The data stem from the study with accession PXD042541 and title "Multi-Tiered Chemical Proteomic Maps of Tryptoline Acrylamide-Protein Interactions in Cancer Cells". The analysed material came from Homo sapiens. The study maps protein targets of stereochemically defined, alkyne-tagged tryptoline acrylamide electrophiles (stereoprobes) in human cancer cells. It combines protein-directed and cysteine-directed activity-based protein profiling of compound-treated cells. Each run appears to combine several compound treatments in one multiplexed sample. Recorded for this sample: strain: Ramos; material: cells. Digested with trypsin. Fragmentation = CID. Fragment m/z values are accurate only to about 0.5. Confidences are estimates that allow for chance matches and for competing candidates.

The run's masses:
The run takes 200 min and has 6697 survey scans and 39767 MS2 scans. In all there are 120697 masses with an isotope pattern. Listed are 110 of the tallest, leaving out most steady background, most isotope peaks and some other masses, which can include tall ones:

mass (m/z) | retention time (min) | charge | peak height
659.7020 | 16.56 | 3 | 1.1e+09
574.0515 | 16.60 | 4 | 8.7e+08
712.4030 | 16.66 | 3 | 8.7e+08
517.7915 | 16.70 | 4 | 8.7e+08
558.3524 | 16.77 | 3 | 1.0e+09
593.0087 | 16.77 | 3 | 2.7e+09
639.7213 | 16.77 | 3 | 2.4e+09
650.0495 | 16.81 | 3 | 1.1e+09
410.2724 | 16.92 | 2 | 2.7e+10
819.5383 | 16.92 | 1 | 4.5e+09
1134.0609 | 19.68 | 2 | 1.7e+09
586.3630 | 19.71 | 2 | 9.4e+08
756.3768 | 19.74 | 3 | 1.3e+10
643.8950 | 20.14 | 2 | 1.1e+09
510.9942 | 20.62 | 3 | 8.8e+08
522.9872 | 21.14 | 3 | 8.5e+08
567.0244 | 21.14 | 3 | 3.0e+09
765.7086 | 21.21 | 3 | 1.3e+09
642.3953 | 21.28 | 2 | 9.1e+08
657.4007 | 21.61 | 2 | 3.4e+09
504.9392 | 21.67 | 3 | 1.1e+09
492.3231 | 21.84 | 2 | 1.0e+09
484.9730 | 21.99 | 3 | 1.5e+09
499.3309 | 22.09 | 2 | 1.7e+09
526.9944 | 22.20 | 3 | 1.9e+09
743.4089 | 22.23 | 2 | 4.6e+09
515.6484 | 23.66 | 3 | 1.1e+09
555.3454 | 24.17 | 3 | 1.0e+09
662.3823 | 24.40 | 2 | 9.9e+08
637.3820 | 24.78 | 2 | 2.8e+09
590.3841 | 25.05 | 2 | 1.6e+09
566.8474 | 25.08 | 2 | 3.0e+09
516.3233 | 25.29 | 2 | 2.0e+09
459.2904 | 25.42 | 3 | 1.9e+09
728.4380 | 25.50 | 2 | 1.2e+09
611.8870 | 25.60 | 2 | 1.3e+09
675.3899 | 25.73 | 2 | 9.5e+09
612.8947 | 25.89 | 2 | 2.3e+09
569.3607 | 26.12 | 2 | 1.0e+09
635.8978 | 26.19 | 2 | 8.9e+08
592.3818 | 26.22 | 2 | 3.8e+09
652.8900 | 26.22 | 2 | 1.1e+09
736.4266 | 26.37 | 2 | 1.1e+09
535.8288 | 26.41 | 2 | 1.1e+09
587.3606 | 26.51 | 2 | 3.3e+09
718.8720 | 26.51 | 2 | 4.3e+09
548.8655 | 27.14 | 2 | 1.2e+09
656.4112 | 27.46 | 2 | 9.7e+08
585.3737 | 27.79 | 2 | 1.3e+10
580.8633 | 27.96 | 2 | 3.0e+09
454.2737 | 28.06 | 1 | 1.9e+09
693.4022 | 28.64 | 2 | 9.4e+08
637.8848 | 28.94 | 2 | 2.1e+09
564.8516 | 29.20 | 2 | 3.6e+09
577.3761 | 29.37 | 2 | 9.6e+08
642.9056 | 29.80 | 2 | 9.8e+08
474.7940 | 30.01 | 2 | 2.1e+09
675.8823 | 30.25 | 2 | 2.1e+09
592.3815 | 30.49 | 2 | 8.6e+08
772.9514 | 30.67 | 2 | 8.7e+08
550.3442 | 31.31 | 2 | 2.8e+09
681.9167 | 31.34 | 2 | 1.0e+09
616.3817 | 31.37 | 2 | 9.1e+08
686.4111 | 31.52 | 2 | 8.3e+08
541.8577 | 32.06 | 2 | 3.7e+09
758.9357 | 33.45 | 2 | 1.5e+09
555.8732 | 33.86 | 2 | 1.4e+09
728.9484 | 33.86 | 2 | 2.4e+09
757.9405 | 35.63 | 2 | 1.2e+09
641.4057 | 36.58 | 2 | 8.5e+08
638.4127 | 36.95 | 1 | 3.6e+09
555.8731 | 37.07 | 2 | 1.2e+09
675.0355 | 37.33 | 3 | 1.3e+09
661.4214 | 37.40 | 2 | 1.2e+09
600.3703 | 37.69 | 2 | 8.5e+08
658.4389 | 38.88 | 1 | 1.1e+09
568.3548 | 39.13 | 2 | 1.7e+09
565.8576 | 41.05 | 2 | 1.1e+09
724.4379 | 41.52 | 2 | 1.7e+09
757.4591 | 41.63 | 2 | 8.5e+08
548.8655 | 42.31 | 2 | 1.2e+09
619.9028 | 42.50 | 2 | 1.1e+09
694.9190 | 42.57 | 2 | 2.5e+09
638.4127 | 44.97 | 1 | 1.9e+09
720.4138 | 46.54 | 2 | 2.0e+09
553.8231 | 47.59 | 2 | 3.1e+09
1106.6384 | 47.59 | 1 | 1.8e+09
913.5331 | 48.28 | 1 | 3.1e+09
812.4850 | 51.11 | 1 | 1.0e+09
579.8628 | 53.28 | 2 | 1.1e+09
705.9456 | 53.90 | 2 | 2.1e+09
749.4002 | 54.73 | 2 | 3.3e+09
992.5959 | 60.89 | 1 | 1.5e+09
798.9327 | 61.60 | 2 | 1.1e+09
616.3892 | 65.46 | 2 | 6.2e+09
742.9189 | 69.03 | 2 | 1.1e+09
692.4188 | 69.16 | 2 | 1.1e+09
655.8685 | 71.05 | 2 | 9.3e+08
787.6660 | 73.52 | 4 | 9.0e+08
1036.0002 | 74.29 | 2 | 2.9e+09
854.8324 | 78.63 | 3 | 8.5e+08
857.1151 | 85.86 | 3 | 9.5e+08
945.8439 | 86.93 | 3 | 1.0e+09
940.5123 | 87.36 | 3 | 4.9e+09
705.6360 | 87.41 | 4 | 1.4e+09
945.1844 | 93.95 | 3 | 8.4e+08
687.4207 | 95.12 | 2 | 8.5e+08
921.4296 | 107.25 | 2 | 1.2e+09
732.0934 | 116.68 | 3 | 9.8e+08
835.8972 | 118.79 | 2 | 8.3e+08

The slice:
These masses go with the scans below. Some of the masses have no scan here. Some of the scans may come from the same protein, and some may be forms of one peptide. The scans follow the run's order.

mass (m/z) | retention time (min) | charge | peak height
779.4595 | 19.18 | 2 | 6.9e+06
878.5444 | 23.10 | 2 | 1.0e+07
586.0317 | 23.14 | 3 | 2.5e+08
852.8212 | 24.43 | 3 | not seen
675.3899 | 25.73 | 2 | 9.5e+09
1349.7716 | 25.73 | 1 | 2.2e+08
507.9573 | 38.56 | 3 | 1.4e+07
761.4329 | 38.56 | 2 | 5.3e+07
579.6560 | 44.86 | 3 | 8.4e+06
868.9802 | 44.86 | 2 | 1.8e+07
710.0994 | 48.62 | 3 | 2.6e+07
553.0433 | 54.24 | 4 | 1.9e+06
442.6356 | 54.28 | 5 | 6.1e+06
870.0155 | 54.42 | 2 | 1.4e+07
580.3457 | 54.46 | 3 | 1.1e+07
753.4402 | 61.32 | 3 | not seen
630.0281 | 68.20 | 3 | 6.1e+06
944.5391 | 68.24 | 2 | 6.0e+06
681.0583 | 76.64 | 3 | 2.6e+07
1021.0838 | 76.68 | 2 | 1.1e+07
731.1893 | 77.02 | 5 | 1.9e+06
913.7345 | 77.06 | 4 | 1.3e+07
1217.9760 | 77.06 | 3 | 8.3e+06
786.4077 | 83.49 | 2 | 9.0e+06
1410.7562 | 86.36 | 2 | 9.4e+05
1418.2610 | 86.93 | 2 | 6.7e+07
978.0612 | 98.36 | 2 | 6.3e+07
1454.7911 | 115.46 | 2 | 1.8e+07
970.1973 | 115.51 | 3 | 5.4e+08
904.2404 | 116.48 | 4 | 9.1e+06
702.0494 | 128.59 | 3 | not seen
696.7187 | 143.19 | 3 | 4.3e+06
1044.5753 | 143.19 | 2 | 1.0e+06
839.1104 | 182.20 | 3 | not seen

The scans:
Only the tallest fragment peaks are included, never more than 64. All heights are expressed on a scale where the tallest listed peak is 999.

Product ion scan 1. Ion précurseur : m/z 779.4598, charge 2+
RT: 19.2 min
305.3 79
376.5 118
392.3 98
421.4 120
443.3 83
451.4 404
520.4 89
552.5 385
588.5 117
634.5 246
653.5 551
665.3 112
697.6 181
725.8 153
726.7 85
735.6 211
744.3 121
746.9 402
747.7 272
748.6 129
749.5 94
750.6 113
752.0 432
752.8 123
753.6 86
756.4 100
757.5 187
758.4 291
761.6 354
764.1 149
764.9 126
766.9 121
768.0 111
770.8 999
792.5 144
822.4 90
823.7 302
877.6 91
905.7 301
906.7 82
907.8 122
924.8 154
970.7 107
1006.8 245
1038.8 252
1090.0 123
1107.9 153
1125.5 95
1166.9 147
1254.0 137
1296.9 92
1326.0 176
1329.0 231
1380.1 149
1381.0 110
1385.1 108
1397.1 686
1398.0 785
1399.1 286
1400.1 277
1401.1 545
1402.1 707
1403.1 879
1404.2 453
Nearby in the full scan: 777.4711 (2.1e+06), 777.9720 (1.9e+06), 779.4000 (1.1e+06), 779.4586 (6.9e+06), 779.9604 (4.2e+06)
Marked peaks: y1 451.4; y2 552.5; b3 634.5; y3 653.5; b4 735.6; parent-H2O 2+ 770.8; b5 792.5; y5 823.7; a6 877.6; b6 905.7; y6 924.8; b7 1006.8; y7 1038.8; b8 1107.9; y8 1166.9
Leading candidate: [TMTpro]-SQNTGLTTK[TMTpro], 99%

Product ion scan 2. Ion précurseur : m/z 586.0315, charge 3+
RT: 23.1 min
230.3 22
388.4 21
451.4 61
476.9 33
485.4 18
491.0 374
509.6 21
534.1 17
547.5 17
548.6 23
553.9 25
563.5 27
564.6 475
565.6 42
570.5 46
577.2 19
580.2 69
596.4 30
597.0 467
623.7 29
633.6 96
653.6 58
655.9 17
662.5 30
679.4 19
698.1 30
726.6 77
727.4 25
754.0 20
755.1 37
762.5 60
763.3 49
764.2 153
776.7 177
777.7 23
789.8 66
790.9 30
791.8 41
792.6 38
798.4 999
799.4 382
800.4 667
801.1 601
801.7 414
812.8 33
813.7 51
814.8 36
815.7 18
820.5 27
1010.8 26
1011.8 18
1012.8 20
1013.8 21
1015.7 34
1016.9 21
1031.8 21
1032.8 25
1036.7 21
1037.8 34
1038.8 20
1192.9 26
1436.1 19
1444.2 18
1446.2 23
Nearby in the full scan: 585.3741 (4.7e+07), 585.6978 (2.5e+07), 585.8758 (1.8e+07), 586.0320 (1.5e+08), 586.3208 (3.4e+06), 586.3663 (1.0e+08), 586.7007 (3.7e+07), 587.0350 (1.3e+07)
Marked peaks: y1 451.4; b4 2+ 491.0; b3 548.6; y2 564.6; y2 13C 565.6; b6 2+ 597.0; y6 2+ 633.6; b7 2+ 653.6; y3-NH3 662.5; y7 2+ 698.1; y4 776.7; y4 13C 777.7; b6 1192.9
Leading candidate: [TMTpro]-GEGK[TMTpro]PDLK[TMTpro], 99%

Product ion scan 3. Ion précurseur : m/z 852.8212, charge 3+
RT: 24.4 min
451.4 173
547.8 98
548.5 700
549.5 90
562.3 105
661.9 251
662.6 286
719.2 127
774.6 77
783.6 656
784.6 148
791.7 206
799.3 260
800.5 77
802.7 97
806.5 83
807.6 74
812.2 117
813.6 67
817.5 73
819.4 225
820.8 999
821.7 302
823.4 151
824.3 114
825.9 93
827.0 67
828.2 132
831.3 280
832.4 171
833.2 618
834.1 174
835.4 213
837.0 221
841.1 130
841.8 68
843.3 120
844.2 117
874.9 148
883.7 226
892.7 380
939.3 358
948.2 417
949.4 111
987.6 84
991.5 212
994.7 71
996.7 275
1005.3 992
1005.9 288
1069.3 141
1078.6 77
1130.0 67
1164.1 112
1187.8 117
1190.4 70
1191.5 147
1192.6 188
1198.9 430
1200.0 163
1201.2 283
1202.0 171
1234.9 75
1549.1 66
Marked peaks: y1 451.4; y2 548.5; y2 13C 549.5; b7 2+ 661.9; y3 662.6; b8 2+ 719.2; b9 2+ 783.6; y4 791.7; b10 2+ 833.2; b11 2+ 883.7; y5 892.7; b12-H2O 2+ 939.3; b12 2+ 948.2; b4 994.7; b13 2+ 1005.3; y8 1234.9; b9-NH3 1549.1
Leading candidate: [TMTpro]-K[TMTpro]SAVEAQNEVTENPK[TMTpro], 99%

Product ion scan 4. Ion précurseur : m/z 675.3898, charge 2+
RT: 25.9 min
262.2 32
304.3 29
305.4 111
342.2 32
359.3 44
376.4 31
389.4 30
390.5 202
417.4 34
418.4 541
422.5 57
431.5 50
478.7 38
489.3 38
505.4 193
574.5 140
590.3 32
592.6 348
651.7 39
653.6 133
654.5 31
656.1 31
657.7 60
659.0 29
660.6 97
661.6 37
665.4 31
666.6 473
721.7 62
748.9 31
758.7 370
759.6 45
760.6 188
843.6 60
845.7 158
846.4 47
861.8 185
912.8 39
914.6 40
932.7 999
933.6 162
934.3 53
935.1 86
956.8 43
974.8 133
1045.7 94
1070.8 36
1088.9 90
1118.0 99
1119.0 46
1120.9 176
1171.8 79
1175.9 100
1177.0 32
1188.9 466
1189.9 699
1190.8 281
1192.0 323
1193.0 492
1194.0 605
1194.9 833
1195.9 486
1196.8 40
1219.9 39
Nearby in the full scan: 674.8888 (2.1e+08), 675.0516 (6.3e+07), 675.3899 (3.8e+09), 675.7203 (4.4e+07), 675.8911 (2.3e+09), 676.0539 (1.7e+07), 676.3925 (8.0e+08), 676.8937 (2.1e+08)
Marked peaks: y3-NH3 359.3; y3 376.4; a1 390.5; b1 418.4; b2 505.4; b3-H2O 574.5; b3 592.6; parent-H2O 2+ 666.6; y7 758.7; y7 13C 759.6; b5 760.6; b6-H2O 843.6; y8 845.7; b6 861.8; y9 932.7; y9 13C 933.6; b7-H2O 956.8; b7 974.8; b8-H2O 1070.8; b8 1088.9; b9 1175.9; b9 13C 1177.0
Leading candidate: [TMTpro]-LSSPATLNSR, 99%

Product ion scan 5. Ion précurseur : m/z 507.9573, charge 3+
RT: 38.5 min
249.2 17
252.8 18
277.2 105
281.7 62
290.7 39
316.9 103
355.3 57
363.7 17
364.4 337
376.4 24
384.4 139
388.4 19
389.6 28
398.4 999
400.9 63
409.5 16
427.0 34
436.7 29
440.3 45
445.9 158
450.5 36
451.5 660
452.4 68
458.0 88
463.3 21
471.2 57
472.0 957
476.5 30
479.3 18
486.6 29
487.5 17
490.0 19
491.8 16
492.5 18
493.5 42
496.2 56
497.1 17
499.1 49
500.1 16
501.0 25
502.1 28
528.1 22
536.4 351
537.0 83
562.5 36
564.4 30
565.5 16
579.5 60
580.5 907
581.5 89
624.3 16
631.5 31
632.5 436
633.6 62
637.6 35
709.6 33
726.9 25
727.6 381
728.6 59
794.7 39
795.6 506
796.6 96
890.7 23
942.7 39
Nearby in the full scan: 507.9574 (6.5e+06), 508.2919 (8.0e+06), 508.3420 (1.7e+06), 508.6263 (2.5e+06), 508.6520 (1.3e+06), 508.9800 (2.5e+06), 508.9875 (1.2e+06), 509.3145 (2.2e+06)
Marked peaks: b3 2+ 316.9; y3 2+ 364.4; b1 376.4; b4 2+ 398.4; y4 2+ 445.9; y1 451.5; y1 13C 452.4; b5 2+ 472.0; a2 476.5; b6 2+ 536.4; y2-H2O 562.5; y2 580.5; y2 13C 581.5; b3 632.5; b3 13C 633.6; y3-H2O 709.6; y3 727.6; y3 13C 728.6; b4 795.6; b4 13C 796.6; y4 890.7; b5 942.7
Leading candidate: [TMTpro]-AQQYFEK[TMTpro], 99%

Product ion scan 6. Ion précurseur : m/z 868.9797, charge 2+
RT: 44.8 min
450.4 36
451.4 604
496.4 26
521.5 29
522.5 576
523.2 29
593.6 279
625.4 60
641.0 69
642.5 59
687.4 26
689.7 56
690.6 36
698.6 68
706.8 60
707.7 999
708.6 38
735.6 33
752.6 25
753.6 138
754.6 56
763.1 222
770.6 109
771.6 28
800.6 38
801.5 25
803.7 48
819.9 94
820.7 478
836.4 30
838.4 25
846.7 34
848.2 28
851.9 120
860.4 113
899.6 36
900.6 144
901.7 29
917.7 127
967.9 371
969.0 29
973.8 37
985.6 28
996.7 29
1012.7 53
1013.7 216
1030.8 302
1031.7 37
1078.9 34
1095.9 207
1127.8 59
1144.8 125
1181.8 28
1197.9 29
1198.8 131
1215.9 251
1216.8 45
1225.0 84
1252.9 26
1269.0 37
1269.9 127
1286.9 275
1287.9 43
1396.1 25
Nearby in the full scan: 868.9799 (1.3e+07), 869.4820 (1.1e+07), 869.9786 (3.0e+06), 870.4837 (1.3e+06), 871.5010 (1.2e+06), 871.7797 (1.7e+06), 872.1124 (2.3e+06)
Marked peaks: y1 451.4; b5-NH3 496.4; y2 522.5; y3 593.6; b6-NH3 625.4; b6 642.5; y10 2+ 698.6; y4 707.7; y4 13C 708.6; b7-H2O 752.6; b7-NH3 753.6; b7-NH3 13C 754.6; y11 2+ 763.1; b7 770.6; b7 13C 771.6; y5-NH3 803.7; y12 2+ 819.9; y5 820.7; parent-H2O 2+ 860.4; b8-H2O 899.6; b8-NH3 900.6; b8-NH3 13C 901.7; b8 917.7; y6 967.9; y6 13C 969.0; b9-H2O 1012.7; b9-NH3 1013.7; b9 1030.8; b9 13C 1031.7; y7-NH3 1078.9; y7 1095.9; b10-NH3 1127.8; b10 1144.8; b11-H2O 1197.9; b11-NH3 1198.8; b11 1215.9; b11 13C 1216.8; y8 1225.0; b12-NH3 1269.9; b12 1286.9; b12 13C 1287.9; y10 1396.1
Leading candidate: VLEGNEQFINAAK[TMTpro], 99%

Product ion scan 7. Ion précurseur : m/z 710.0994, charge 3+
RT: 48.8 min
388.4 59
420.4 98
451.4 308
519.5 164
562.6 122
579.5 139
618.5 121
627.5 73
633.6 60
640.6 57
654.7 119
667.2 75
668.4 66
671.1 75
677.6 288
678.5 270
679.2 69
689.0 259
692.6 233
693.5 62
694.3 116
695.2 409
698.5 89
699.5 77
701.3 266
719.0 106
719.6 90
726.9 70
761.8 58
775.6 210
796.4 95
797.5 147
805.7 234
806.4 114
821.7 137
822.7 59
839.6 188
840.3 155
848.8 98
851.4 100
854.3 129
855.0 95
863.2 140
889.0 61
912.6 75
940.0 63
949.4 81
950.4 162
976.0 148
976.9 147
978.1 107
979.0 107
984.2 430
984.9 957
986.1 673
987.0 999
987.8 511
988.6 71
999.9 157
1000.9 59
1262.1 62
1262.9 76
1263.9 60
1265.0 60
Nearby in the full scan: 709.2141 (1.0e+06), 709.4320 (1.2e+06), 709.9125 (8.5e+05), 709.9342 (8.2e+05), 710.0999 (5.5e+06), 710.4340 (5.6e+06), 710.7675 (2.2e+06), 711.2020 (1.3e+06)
Marked peaks: y1 451.4; b2 519.5; y2 579.5; y5-H2O 2+ 618.5; y5 2+ 627.5; b6 2+ 654.7; y3 692.6; y3 13C 693.5; b7 2+ 719.0; b8 2+ 775.6; y8 2+ 805.7; y4 821.7; y4 13C 822.7; b9 2+ 839.6; y9-H2O 2+ 854.3; y9 2+ 863.2
Leading candidate: [TMTpro]-VDELNK[TMTpro]EIQK[TMTpro], 99%

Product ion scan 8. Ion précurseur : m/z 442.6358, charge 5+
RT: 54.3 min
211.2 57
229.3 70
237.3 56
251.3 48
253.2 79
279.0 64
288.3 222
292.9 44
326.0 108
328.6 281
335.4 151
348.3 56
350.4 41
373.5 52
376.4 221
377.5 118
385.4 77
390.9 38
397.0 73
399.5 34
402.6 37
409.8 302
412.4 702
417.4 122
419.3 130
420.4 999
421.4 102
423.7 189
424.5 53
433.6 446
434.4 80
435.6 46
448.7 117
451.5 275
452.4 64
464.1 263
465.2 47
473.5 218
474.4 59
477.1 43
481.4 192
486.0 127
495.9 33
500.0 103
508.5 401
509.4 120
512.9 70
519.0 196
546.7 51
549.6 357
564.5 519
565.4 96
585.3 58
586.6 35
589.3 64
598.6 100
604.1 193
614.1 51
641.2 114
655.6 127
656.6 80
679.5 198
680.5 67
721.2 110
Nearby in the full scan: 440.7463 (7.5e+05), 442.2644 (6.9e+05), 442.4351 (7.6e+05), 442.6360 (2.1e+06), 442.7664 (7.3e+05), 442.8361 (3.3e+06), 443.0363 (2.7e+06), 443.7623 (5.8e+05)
Marked peaks: y2 288.3; y3 417.4; b1 420.4; b1 13C 421.4; y11 3+ 481.4; y12 3+ 519.0; b11 3+ 549.6; y4 564.5; y4 13C 565.4; y9 2+ 604.1; b8 2+ 641.2; y5 679.5; y5 13C 680.5; y11 2+ 721.2
Leading candidate: [TMTpro]-DVHLPHNYHIDFEIR, 99%

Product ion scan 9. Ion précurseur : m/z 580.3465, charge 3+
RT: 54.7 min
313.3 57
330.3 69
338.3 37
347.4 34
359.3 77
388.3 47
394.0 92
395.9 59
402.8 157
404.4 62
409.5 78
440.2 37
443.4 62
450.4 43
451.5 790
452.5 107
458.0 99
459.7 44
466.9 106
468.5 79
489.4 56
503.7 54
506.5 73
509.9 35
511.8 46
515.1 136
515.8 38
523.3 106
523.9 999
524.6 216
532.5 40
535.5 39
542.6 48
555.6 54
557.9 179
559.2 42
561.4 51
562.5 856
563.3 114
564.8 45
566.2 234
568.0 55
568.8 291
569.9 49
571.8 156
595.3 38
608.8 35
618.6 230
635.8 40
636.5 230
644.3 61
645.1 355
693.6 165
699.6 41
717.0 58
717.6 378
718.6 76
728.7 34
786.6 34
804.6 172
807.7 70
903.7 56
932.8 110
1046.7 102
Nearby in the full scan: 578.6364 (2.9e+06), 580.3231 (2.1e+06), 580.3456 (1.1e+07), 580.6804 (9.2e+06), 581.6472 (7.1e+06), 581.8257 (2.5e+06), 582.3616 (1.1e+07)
Marked peaks: y3 2+ 347.4; b5-H2O 2+ 394.0; b5 2+ 402.8; y4 2+ 404.4; y1 451.5; y1 13C 452.5; b6-H2O 2+ 458.0; b6 2+ 466.9; y5 2+ 468.5; b2 489.4; b7-H2O 2+ 515.1; b7 2+ 523.9; y2-H2O 562.5; y2-H2O 13C 563.3; b8-H2O 2+ 571.8; b3 618.6; b9 2+ 645.1; y3 693.6; b4-H2O 699.6; b4 717.6; b4 13C 718.6; b5-H2O 786.6; b5 804.6; y4 807.7; b6 932.8; b7 1046.7
Leading candidate: [TMTpro]-LAEVSQNIEK[TMTpro], 99%

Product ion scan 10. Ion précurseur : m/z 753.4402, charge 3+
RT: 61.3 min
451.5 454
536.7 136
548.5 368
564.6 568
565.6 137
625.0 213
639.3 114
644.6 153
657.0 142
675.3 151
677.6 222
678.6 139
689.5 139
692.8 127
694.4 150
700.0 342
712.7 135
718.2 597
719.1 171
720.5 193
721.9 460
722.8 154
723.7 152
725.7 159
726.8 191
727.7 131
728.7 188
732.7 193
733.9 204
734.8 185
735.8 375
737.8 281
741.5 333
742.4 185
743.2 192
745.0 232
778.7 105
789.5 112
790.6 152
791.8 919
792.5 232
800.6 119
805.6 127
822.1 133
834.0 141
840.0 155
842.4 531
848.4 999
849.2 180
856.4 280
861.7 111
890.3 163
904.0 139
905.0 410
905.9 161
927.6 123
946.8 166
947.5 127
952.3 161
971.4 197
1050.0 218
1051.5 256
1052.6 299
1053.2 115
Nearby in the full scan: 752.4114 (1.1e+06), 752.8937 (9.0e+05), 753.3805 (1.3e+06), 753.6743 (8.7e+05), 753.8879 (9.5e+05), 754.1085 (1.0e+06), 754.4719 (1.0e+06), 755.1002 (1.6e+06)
Marked peaks: no ion series assigned
Leading candidate: not identified

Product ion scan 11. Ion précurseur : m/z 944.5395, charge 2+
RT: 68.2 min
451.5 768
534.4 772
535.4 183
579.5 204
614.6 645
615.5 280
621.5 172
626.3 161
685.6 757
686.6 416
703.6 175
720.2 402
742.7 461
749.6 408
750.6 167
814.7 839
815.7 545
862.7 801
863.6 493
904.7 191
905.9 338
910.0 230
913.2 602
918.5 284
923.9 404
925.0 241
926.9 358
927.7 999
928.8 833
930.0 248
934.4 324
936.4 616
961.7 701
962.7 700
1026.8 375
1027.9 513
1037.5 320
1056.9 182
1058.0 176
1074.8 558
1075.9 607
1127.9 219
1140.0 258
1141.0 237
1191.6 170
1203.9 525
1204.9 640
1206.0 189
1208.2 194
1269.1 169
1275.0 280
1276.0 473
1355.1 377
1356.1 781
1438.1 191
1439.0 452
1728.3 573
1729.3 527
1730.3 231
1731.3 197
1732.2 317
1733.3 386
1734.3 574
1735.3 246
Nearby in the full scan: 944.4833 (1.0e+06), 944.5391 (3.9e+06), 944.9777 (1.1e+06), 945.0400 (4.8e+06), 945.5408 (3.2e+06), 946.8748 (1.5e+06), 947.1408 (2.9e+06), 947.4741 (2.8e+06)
Marked peaks: y1 451.5; b2 534.4; b2 13C 535.4; y2 614.6; y2 13C 615.5; b3 621.5; y3 685.6; y3 13C 686.6; b4 749.6; b4 13C 750.6; y4 814.7; y4 13C 815.7; b5 862.7; b5 13C 863.6; y5 927.7; b6 961.7; y6 1026.8; b7-H2O 1056.9; b7 1074.8; y7 1140.0; b8 1203.9; b9 1275.0; y9 1355.1; b10 1438.1
Leading candidate: [TMTpro]-NDSQLVIEAYK[TMTpro], 99%

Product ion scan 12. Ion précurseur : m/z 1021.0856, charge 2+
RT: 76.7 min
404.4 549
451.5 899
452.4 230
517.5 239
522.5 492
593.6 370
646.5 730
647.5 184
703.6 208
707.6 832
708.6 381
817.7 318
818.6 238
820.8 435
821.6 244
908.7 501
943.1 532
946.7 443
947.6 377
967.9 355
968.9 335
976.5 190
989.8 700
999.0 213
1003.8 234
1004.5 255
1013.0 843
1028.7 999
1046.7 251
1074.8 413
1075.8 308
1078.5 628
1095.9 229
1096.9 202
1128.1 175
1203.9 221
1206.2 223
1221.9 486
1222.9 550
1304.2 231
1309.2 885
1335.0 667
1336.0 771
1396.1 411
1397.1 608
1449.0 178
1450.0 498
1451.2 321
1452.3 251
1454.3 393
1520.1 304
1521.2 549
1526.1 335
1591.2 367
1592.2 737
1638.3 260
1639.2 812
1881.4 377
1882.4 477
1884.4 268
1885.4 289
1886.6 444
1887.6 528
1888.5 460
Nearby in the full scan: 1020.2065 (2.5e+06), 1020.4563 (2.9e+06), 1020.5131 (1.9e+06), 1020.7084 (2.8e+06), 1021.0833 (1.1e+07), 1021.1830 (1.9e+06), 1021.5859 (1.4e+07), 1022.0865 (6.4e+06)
Relative to scan 6, the neutral mass is about 304.21 Da heavier. The peaks in common include scan 6's y1, y2, y3, y4, y5, y6, y7 and y10. Moved by the same mass: that scan's b6 to 946.7, b9 to 1335.0, b10 to 1449.0.
Marked peaks: b1 404.4; y1 451.5; y1 13C 452.4; b2 517.5; y2 522.5; y3 593.6; b3 646.5; b3 13C 647.5; b4 703.6; y4 707.6; y4 13C 708.6; b5 817.7; y5 820.8; y5 13C 821.6; b6 946.7; y6 967.9; a7 1046.7; y7 1095.9; y7 13C 1096.9; b9 1335.0; y10 1396.1; b10 1449.0
Leading candidate: [TMTpro]-VLEGNEQFINAAK[TMTpro], 99%

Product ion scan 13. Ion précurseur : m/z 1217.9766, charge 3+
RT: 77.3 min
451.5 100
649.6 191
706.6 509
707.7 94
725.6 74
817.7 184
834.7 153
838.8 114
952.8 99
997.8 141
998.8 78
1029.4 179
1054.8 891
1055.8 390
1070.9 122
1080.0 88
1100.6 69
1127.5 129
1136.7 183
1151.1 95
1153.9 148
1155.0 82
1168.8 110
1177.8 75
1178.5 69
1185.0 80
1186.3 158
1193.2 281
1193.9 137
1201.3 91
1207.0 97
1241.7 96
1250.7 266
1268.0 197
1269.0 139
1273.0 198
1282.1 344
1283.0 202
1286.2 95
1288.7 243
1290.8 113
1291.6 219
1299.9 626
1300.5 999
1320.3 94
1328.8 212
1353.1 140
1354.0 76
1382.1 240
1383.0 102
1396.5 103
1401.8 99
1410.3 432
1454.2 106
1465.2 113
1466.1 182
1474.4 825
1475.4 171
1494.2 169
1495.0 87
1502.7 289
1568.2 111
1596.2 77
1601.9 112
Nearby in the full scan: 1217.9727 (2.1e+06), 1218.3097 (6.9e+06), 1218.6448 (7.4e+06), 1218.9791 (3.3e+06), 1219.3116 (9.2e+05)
Marked peaks: y1 451.5; y3 649.6; y4 706.6; b4 725.6; y5-NH3 817.7; y5 834.7; b5 838.8; b6 952.8; y6 997.8; y6 13C 998.8; b17 2+ 1029.4; y7 1054.8; y7 13C 1055.8; b18-H2O 2+ 1070.9; b18 2+ 1080.0; b19-H2O 2+ 1127.5; y8 1153.9; y8 13C 1155.0; b8 1168.8; y20 2+ 1186.3; y9 1268.0; y9 13C 1269.0; b9 1282.1; b9 13C 1283.0; b22 2+ 1299.9; b10 1353.1; b10 13C 1354.0; y10 1382.1; y10 13C 1383.0; b11 1454.2; b26 2+ 1502.7; b12 1568.2; y12 1596.2
Leading candidate: [TMTpro]-HGIILNSEIATNGETSDTLNNVGYQGPTK[TMTpro], 99%

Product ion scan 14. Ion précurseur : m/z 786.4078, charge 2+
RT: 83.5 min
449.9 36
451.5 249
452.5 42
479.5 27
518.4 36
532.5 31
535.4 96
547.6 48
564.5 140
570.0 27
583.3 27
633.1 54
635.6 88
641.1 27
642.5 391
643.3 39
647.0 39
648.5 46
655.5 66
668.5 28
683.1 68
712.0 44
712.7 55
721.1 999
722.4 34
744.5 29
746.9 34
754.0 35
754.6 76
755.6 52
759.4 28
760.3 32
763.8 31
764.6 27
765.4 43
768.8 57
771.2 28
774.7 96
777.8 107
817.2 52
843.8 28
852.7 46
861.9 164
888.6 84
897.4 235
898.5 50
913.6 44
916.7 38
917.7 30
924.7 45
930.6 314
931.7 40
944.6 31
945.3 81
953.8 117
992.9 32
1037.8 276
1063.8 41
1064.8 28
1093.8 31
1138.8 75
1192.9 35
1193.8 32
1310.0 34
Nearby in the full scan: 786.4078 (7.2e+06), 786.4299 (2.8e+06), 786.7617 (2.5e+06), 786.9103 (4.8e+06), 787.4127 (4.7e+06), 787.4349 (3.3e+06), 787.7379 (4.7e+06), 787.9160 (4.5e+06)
Marked peaks: a2 451.5; b2 479.5; y5-NH3 518.4; y5 535.4; b3 642.5; y6 648.5; parent-H2O 2+ 777.8; y9-NH3 913.6; b6 924.7; y9 930.6; y9 13C 931.7; b7 1037.8; b8 1138.8
Leading candidate: [TMTpro]-SSYPGQITGNMI, 99%

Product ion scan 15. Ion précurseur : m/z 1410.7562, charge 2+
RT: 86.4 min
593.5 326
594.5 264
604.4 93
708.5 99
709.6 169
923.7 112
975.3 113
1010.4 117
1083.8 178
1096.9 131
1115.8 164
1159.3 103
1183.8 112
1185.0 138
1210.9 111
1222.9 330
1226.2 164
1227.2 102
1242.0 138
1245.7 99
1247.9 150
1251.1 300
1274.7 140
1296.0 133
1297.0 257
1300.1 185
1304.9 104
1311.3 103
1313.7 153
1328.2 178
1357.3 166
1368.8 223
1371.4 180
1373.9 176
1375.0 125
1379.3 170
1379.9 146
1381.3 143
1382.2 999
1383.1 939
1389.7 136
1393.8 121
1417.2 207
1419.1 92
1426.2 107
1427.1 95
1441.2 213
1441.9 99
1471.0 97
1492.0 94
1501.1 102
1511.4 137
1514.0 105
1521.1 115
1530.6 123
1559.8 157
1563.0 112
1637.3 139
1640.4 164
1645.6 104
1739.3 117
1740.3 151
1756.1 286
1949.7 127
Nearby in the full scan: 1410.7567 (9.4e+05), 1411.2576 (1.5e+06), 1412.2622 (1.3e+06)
Marked peaks: y3 593.5; b3 604.4; y4 708.5; b7 1083.8; y7 1096.9; b9 1296.0; y10-NH3 1379.9
Leading candidate: [TMTpro]-LGEHNIDVLEGNEQFIN[Deamidated]AAK[TMTpro], 65%

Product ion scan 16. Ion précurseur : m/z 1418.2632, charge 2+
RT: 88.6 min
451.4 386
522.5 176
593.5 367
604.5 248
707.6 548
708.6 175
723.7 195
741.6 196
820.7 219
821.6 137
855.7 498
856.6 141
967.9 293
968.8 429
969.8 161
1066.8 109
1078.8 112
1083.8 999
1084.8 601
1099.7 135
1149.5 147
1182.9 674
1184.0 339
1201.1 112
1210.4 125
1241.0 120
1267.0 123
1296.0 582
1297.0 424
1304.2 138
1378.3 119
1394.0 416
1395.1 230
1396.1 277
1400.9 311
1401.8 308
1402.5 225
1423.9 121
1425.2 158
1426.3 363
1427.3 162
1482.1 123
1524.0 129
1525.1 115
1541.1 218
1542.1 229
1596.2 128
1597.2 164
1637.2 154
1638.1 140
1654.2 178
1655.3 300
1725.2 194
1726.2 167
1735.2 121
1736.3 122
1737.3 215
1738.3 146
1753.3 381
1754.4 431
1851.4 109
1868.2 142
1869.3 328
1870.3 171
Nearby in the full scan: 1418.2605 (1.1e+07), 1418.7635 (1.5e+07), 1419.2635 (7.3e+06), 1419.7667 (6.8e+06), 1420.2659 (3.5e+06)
Marked peaks: no ion series assigned
Leading candidate: no peptide assigned

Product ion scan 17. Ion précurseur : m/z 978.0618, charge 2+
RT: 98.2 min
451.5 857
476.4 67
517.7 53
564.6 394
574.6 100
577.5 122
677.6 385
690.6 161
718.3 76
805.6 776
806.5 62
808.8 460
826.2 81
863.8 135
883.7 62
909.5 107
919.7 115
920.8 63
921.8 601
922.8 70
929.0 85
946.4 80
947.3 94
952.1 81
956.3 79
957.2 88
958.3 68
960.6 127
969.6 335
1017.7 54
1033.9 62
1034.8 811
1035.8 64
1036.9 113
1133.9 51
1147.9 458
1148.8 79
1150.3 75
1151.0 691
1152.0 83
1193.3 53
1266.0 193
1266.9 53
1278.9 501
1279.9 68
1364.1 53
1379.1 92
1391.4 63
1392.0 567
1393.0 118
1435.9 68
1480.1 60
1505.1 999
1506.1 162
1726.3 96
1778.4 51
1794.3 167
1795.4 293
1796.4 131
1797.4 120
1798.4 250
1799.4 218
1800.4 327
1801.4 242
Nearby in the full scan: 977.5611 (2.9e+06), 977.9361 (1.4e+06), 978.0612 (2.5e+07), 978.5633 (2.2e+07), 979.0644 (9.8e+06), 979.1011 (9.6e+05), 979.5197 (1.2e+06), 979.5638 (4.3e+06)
Marked peaks: y1 451.5; b2 476.4; y2 564.6; b3 577.5; y3 677.6; b4 690.6; b5 805.6; b5 13C 806.5; y4 808.8; b6 919.7; b6 13C 920.8; y5 921.8; y5 13C 922.8; b7-NH3 1017.7; b7 1034.8; b7 13C 1035.8; y6 1036.9; y7-NH3 1133.9; b8 1147.9; b8 13C 1148.8; y7 1151.0; y7 13C 1152.0; y8 1266.0; y8 13C 1266.9; b9 1278.9; b9 13C 1279.9; a10 1364.1; y9 1379.1; b10 1392.0; b10 13C 1393.0; y10 1480.1; b11 1505.1; b11 13C 1506.1
Leading candidate: [TMTpro]-GNTLDNDIMLIK[TMTpro], 99%

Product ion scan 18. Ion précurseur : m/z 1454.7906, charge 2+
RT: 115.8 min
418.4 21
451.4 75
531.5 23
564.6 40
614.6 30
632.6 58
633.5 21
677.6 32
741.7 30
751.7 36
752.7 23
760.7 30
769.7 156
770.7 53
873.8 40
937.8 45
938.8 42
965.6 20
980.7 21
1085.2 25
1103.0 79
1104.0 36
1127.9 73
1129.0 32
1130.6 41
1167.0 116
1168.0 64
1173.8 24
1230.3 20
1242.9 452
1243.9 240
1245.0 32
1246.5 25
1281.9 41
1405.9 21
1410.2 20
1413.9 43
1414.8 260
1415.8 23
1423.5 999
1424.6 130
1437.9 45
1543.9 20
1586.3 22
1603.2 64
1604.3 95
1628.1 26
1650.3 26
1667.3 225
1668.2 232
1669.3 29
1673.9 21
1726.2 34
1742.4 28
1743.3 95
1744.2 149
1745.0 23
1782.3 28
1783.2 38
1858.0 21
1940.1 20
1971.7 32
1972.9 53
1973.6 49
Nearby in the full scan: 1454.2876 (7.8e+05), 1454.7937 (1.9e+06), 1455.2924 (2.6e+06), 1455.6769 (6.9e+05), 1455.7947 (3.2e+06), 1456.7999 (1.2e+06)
Relative to scan 17, this peptide measures about 953.46 Da heavier. Shared peaks include scan 17's y1, y2 and y3.
Marked peaks: b1 418.4; y1 451.4; b2 531.5; y2 564.6; b3-H2O 614.6; b3 632.6; b3 13C 633.5; y3 677.6; a4 741.7; b4-H2O 751.7; b4-H2O 13C 752.7; b4 769.7; b4 13C 770.7; y5 937.8; b6 980.7; b7 1127.9; b7 13C 1129.0; y7 1167.0; y7 13C 1168.0; b8 1242.9; b8 13C 1243.9; y19 2+ 1246.5; b10 1413.9; b12 1628.1; y12 1667.3; y12 13C 1668.2; b13-NH3 1726.2; b13 1743.3; y13 1782.3; y13 13C 1783.2
Leading candidate: [TMTpro]-IITHPNFN[Deamidated]GNTLDNDIM[Oxidation]LIK[TMTpro], 95%

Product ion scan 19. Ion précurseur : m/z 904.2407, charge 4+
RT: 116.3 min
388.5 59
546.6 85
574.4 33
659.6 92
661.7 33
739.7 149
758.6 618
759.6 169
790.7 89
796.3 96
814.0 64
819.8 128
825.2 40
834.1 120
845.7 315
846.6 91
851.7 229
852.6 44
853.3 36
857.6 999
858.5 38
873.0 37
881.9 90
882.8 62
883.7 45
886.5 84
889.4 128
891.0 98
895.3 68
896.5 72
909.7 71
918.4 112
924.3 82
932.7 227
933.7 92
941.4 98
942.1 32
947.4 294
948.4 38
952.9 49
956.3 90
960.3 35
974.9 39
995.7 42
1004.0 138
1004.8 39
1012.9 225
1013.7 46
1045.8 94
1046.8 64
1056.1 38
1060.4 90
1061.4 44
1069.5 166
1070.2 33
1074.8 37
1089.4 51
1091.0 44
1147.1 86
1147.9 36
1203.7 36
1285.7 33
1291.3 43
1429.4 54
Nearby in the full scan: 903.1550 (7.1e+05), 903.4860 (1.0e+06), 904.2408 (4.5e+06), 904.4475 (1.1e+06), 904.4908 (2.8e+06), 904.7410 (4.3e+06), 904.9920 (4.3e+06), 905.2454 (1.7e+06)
Relative to scan 4, this peptide measures about 2264.17 Da heavier. The peaks in common include scan 4's y7, y8 and y9.
Marked peaks: b6-NH3 659.6; y6 661.7; y11 2+ 739.7; y7 758.6; y7 13C 759.6; y12 2+ 796.3; b15-H2O 2+ 825.2; b15 2+ 834.1; y8 845.7; y8 13C 846.6; b20 3+ 857.6; b16-H2O 2+ 881.9; b22 3+ 924.3; y9 932.7; y9 13C 933.7; b17 2+ 956.3; b18 2+ 1012.9; y10 1045.8; y10 13C 1046.8; b19-H2O 2+ 1060.4; b19 2+ 1069.5; y17 2+ 1089.4; y18 2+ 1147.1
Leading candidate: IITHPNFNGNTLDNDIMLIK[TMTpro]LSSPATLNSR, 90%

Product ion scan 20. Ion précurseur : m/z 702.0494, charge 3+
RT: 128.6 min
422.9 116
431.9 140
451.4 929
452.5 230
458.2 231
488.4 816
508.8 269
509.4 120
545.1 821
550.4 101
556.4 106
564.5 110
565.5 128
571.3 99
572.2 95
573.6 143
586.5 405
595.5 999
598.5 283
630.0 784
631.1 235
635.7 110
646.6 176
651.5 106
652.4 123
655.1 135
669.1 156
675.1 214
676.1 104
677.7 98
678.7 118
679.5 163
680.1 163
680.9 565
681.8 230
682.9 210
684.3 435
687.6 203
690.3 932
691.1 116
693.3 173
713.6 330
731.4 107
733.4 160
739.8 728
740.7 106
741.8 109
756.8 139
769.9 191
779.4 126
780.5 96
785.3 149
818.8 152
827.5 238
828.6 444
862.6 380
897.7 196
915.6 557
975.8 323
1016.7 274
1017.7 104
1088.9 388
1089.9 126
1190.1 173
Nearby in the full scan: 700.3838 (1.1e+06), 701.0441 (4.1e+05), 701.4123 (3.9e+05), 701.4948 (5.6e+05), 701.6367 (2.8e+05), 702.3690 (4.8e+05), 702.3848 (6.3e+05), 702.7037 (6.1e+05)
Marked peaks: y1 451.4; y1 13C 452.5; b6 2+ 488.4; b7 2+ 545.1; y7 2+ 565.5; b8-H2O 2+ 586.5; b8 2+ 595.5; y2 598.5; b9-H2O 2+ 630.0; b3 646.6; b10-H2O 2+ 687.6; y3 713.6; y4 828.6; b5 862.6; y5 915.6; b6 975.8; y6 1016.7; y6 13C 1017.7; b7 1088.9; b7 13C 1089.9
Leading candidate: [TMTpro]-DIISELLTSDDM[Oxidation]K[TMTpro], 99%

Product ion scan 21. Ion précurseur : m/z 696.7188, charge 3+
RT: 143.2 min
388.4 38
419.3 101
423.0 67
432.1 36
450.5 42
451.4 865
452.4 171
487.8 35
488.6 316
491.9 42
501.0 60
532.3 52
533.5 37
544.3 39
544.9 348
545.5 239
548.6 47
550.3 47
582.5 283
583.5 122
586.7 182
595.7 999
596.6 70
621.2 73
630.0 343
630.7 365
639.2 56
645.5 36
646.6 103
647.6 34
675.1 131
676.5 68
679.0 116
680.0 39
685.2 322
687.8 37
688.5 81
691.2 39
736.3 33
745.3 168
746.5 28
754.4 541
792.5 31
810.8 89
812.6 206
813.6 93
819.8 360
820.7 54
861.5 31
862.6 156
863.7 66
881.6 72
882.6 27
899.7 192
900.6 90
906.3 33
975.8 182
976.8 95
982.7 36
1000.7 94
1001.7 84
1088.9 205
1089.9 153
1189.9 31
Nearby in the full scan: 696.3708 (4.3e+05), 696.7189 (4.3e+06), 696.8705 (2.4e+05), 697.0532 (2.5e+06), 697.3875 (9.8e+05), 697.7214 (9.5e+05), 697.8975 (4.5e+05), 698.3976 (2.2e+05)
Compared with scan 20, the neutral mass is about 15.99 Da lighter. Recurring here: that scan's b3, b5, b6, b6 2+, b7, b7 2+, b8 2+ and y1. Moved by the same mass: that scan's y2 to 582.5, y4 to 812.6, y5 to 899.7, y6 to 1000.7.
Marked peaks: y5 2+ 450.5; y1 451.4; y1 13C 452.4; b6 2+ 488.6; y6-H2O 2+ 491.9; y6 2+ 501.0; b7 2+ 544.9; y2 582.5; y2 13C 583.5; b8-H2O 2+ 586.7; b8 2+ 595.7; b9-H2O 2+ 630.0; b9 2+ 639.2; b3 646.6; b3 13C 647.6; b11 2+ 754.4; b12-H2O 2+ 810.8; y4 812.6; y4 13C 813.6; b12 2+ 819.8; b5 862.6; b5 13C 863.7; y5-H2O 881.6; y5 899.7; y5 13C 900.6; b6 975.8; b6 13C 976.8; y6 1000.7; b7 1088.9; b7 13C 1089.9; b8 1189.9
Leading candidate: [TMTpro]-DIISELLTSDDMK[TMTpro], 99%

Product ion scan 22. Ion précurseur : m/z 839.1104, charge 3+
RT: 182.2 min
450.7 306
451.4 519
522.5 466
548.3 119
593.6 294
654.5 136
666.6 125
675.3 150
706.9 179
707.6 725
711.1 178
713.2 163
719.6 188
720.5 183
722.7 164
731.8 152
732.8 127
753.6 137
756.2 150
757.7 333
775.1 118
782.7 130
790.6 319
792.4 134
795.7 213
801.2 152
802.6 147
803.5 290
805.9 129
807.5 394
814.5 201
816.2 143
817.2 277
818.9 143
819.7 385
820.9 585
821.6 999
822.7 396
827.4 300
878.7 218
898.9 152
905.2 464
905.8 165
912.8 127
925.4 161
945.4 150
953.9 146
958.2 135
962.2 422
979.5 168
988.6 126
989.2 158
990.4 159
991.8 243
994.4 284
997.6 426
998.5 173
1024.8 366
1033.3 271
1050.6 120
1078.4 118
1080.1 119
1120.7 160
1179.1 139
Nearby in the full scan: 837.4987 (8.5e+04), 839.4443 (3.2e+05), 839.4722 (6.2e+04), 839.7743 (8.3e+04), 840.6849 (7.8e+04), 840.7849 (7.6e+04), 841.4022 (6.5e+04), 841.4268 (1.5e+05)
Marked peaks: no ion series assigned
Leading candidate: unknown

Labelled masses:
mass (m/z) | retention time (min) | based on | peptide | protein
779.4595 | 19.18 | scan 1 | [TMTpro]-SQNTGLTTK[TMTpro] | SENP6
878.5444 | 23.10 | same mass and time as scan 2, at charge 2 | [TMTpro]-GEGK[TMTpro]PDLK[TMTpro] | FNBP1
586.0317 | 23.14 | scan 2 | [TMTpro]-GEGK[TMTpro]PDLK[TMTpro] | FNBP1
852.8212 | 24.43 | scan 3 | [TMTpro]-K[TMTpro]SAVEAQNEVTENPK[TMTpro] | LRRFIP1
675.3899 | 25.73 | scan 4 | [TMTpro]-LSSPATLNSR | Trypsin (P00761) of Sus scrofa, a contaminant
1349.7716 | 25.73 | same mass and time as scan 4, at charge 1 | [TMTpro]-LSSPATLNSR | Trypsin (P00761) of Sus scrofa, a contaminant
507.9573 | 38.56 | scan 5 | [TMTpro]-AQQYFEK[TMTpro] | FNBP1
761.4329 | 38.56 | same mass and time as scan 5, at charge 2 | [TMTpro]-AQQYFEK[TMTpro] | FNBP1
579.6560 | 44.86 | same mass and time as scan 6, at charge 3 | VLEGNEQFINAAK[TMTpro] | Trypsin (P00761) of Sus scrofa (or a close relative), a contaminant
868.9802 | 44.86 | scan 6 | VLEGNEQFINAAK[TMTpro] | Trypsin (P00761) of Sus scrofa (or a close relative), a contaminant
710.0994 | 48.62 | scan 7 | [TMTpro]-VDELNK[TMTpro]EIQK[TMTpro] | FNBP1
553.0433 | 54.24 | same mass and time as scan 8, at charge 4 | [TMTpro]-DVHLPHNYHIDFEIR | FASTKD2
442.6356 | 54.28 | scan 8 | [TMTpro]-DVHLPHNYHIDFEIR | FASTKD2
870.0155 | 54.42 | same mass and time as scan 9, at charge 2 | [TMTpro]-LAEVSQNIEK[TMTpro] | FNBP1
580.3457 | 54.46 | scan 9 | [TMTpro]-LAEVSQNIEK[TMTpro] | FNBP1
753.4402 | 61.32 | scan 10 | unassigned | -
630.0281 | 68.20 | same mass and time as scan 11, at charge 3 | [TMTpro]-NDSQLVIEAYK[TMTpro] | FNBP1
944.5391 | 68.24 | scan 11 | [TMTpro]-NDSQLVIEAYK[TMTpro] | FNBP1
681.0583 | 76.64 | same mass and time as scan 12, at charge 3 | [TMTpro]-VLEGNEQFINAAK[TMTpro] | Trypsin (P00761) of Sus scrofa (or a close relative), a contaminant
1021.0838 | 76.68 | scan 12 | [TMTpro]-VLEGNEQFINAAK[TMTpro] | Trypsin (P00761) of Sus scrofa (or a close relative), a contaminant
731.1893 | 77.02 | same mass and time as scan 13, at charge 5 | [TMTpro]-HGIILNSEIATNGETSDTLNNVGYQGPTK[TMTpro] | LRRFIP1
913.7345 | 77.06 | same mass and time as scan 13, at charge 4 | [TMTpro]-HGIILNSEIATNGETSDTLNNVGYQGPTK[TMTpro] | LRRFIP1
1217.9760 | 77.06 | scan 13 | [TMTpro]-HGIILNSEIATNGETSDTLNNVGYQGPTK[TMTpro] | LRRFIP1
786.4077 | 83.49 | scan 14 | [TMTpro]-SSYPGQITGNMI | Trypsin (P00761) of Sus scrofa, a contaminant
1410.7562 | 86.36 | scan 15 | [TMTpro]-LGEHNIDVLEGNEQFIN[Deamidated]AAK[TMTpro] (uncertain) | Trypsin (P00761) of Sus scrofa, a contaminant, if the peptide is right
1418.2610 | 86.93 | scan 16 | unassigned | -
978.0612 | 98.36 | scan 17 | [TMTpro]-GNTLDNDIMLIK[TMTpro] | Trypsin (P00761) of Sus scrofa, a contaminant
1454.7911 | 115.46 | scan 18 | [TMTpro]-IITHPNFN[Deamidated]GNTLDNDIM[Oxidation]LIK[TMTpro] | Trypsin (P00761) of Sus scrofa, a contaminant
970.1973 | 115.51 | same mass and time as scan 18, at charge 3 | [TMTpro]-IITHPNFN[Deamidated]GNTLDNDIM[Oxidation]LIK[TMTpro] | Trypsin (P00761) of Sus scrofa, a contaminant
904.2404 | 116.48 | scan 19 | IITHPNFNGNTLDNDIMLIK[TMTpro]LSSPATLNSR | Trypsin (P00761) of Sus scrofa, a contaminant
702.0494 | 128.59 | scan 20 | [TMTpro]-DIISELLTSDDM[Oxidation]K[TMTpro] | FASTKD2
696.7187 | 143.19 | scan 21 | [TMTpro]-DIISELLTSDDMK[TMTpro] | FASTKD2
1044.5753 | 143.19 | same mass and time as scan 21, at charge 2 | [TMTpro]-DIISELLTSDDMK[TMTpro] | FASTKD2
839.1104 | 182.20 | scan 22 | unassigned | -

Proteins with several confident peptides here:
- Scans 2, 5, 7, 9 and 11: 5 peptides of Formin-binding protein 1 (FNBP1, Q96RU3). These scans cover residues 151-157, 263-273, 305-312, 418-427 and 458-467 of its 617 residues.
- Scans 3 and 13: 2 peptides of Leucine-rich repeat flightless-interacting protein 1 (LRRFIP1, Q32MZ4). These scans cover residues 251-279 and 617-631 of its 808 residues.
- Scans 4, 6, 12, 14, 17, 18 and 19: 6 peptides of Trypsin (P00761, Sus scrofa), a common contaminant. These scans cover residues 65-107 and 158-169 of its 231 residues. 1 of the peptides could also come from a close relative. Scan 15 may belong here too.
- Scans 8, 20 and 21: 2 peptides of FAST kinase domain-containing protein 2, mitochondrial (FASTKD2, Q9NYY8). These scans cover residues 523-535 and 595-609 of its 710 residues.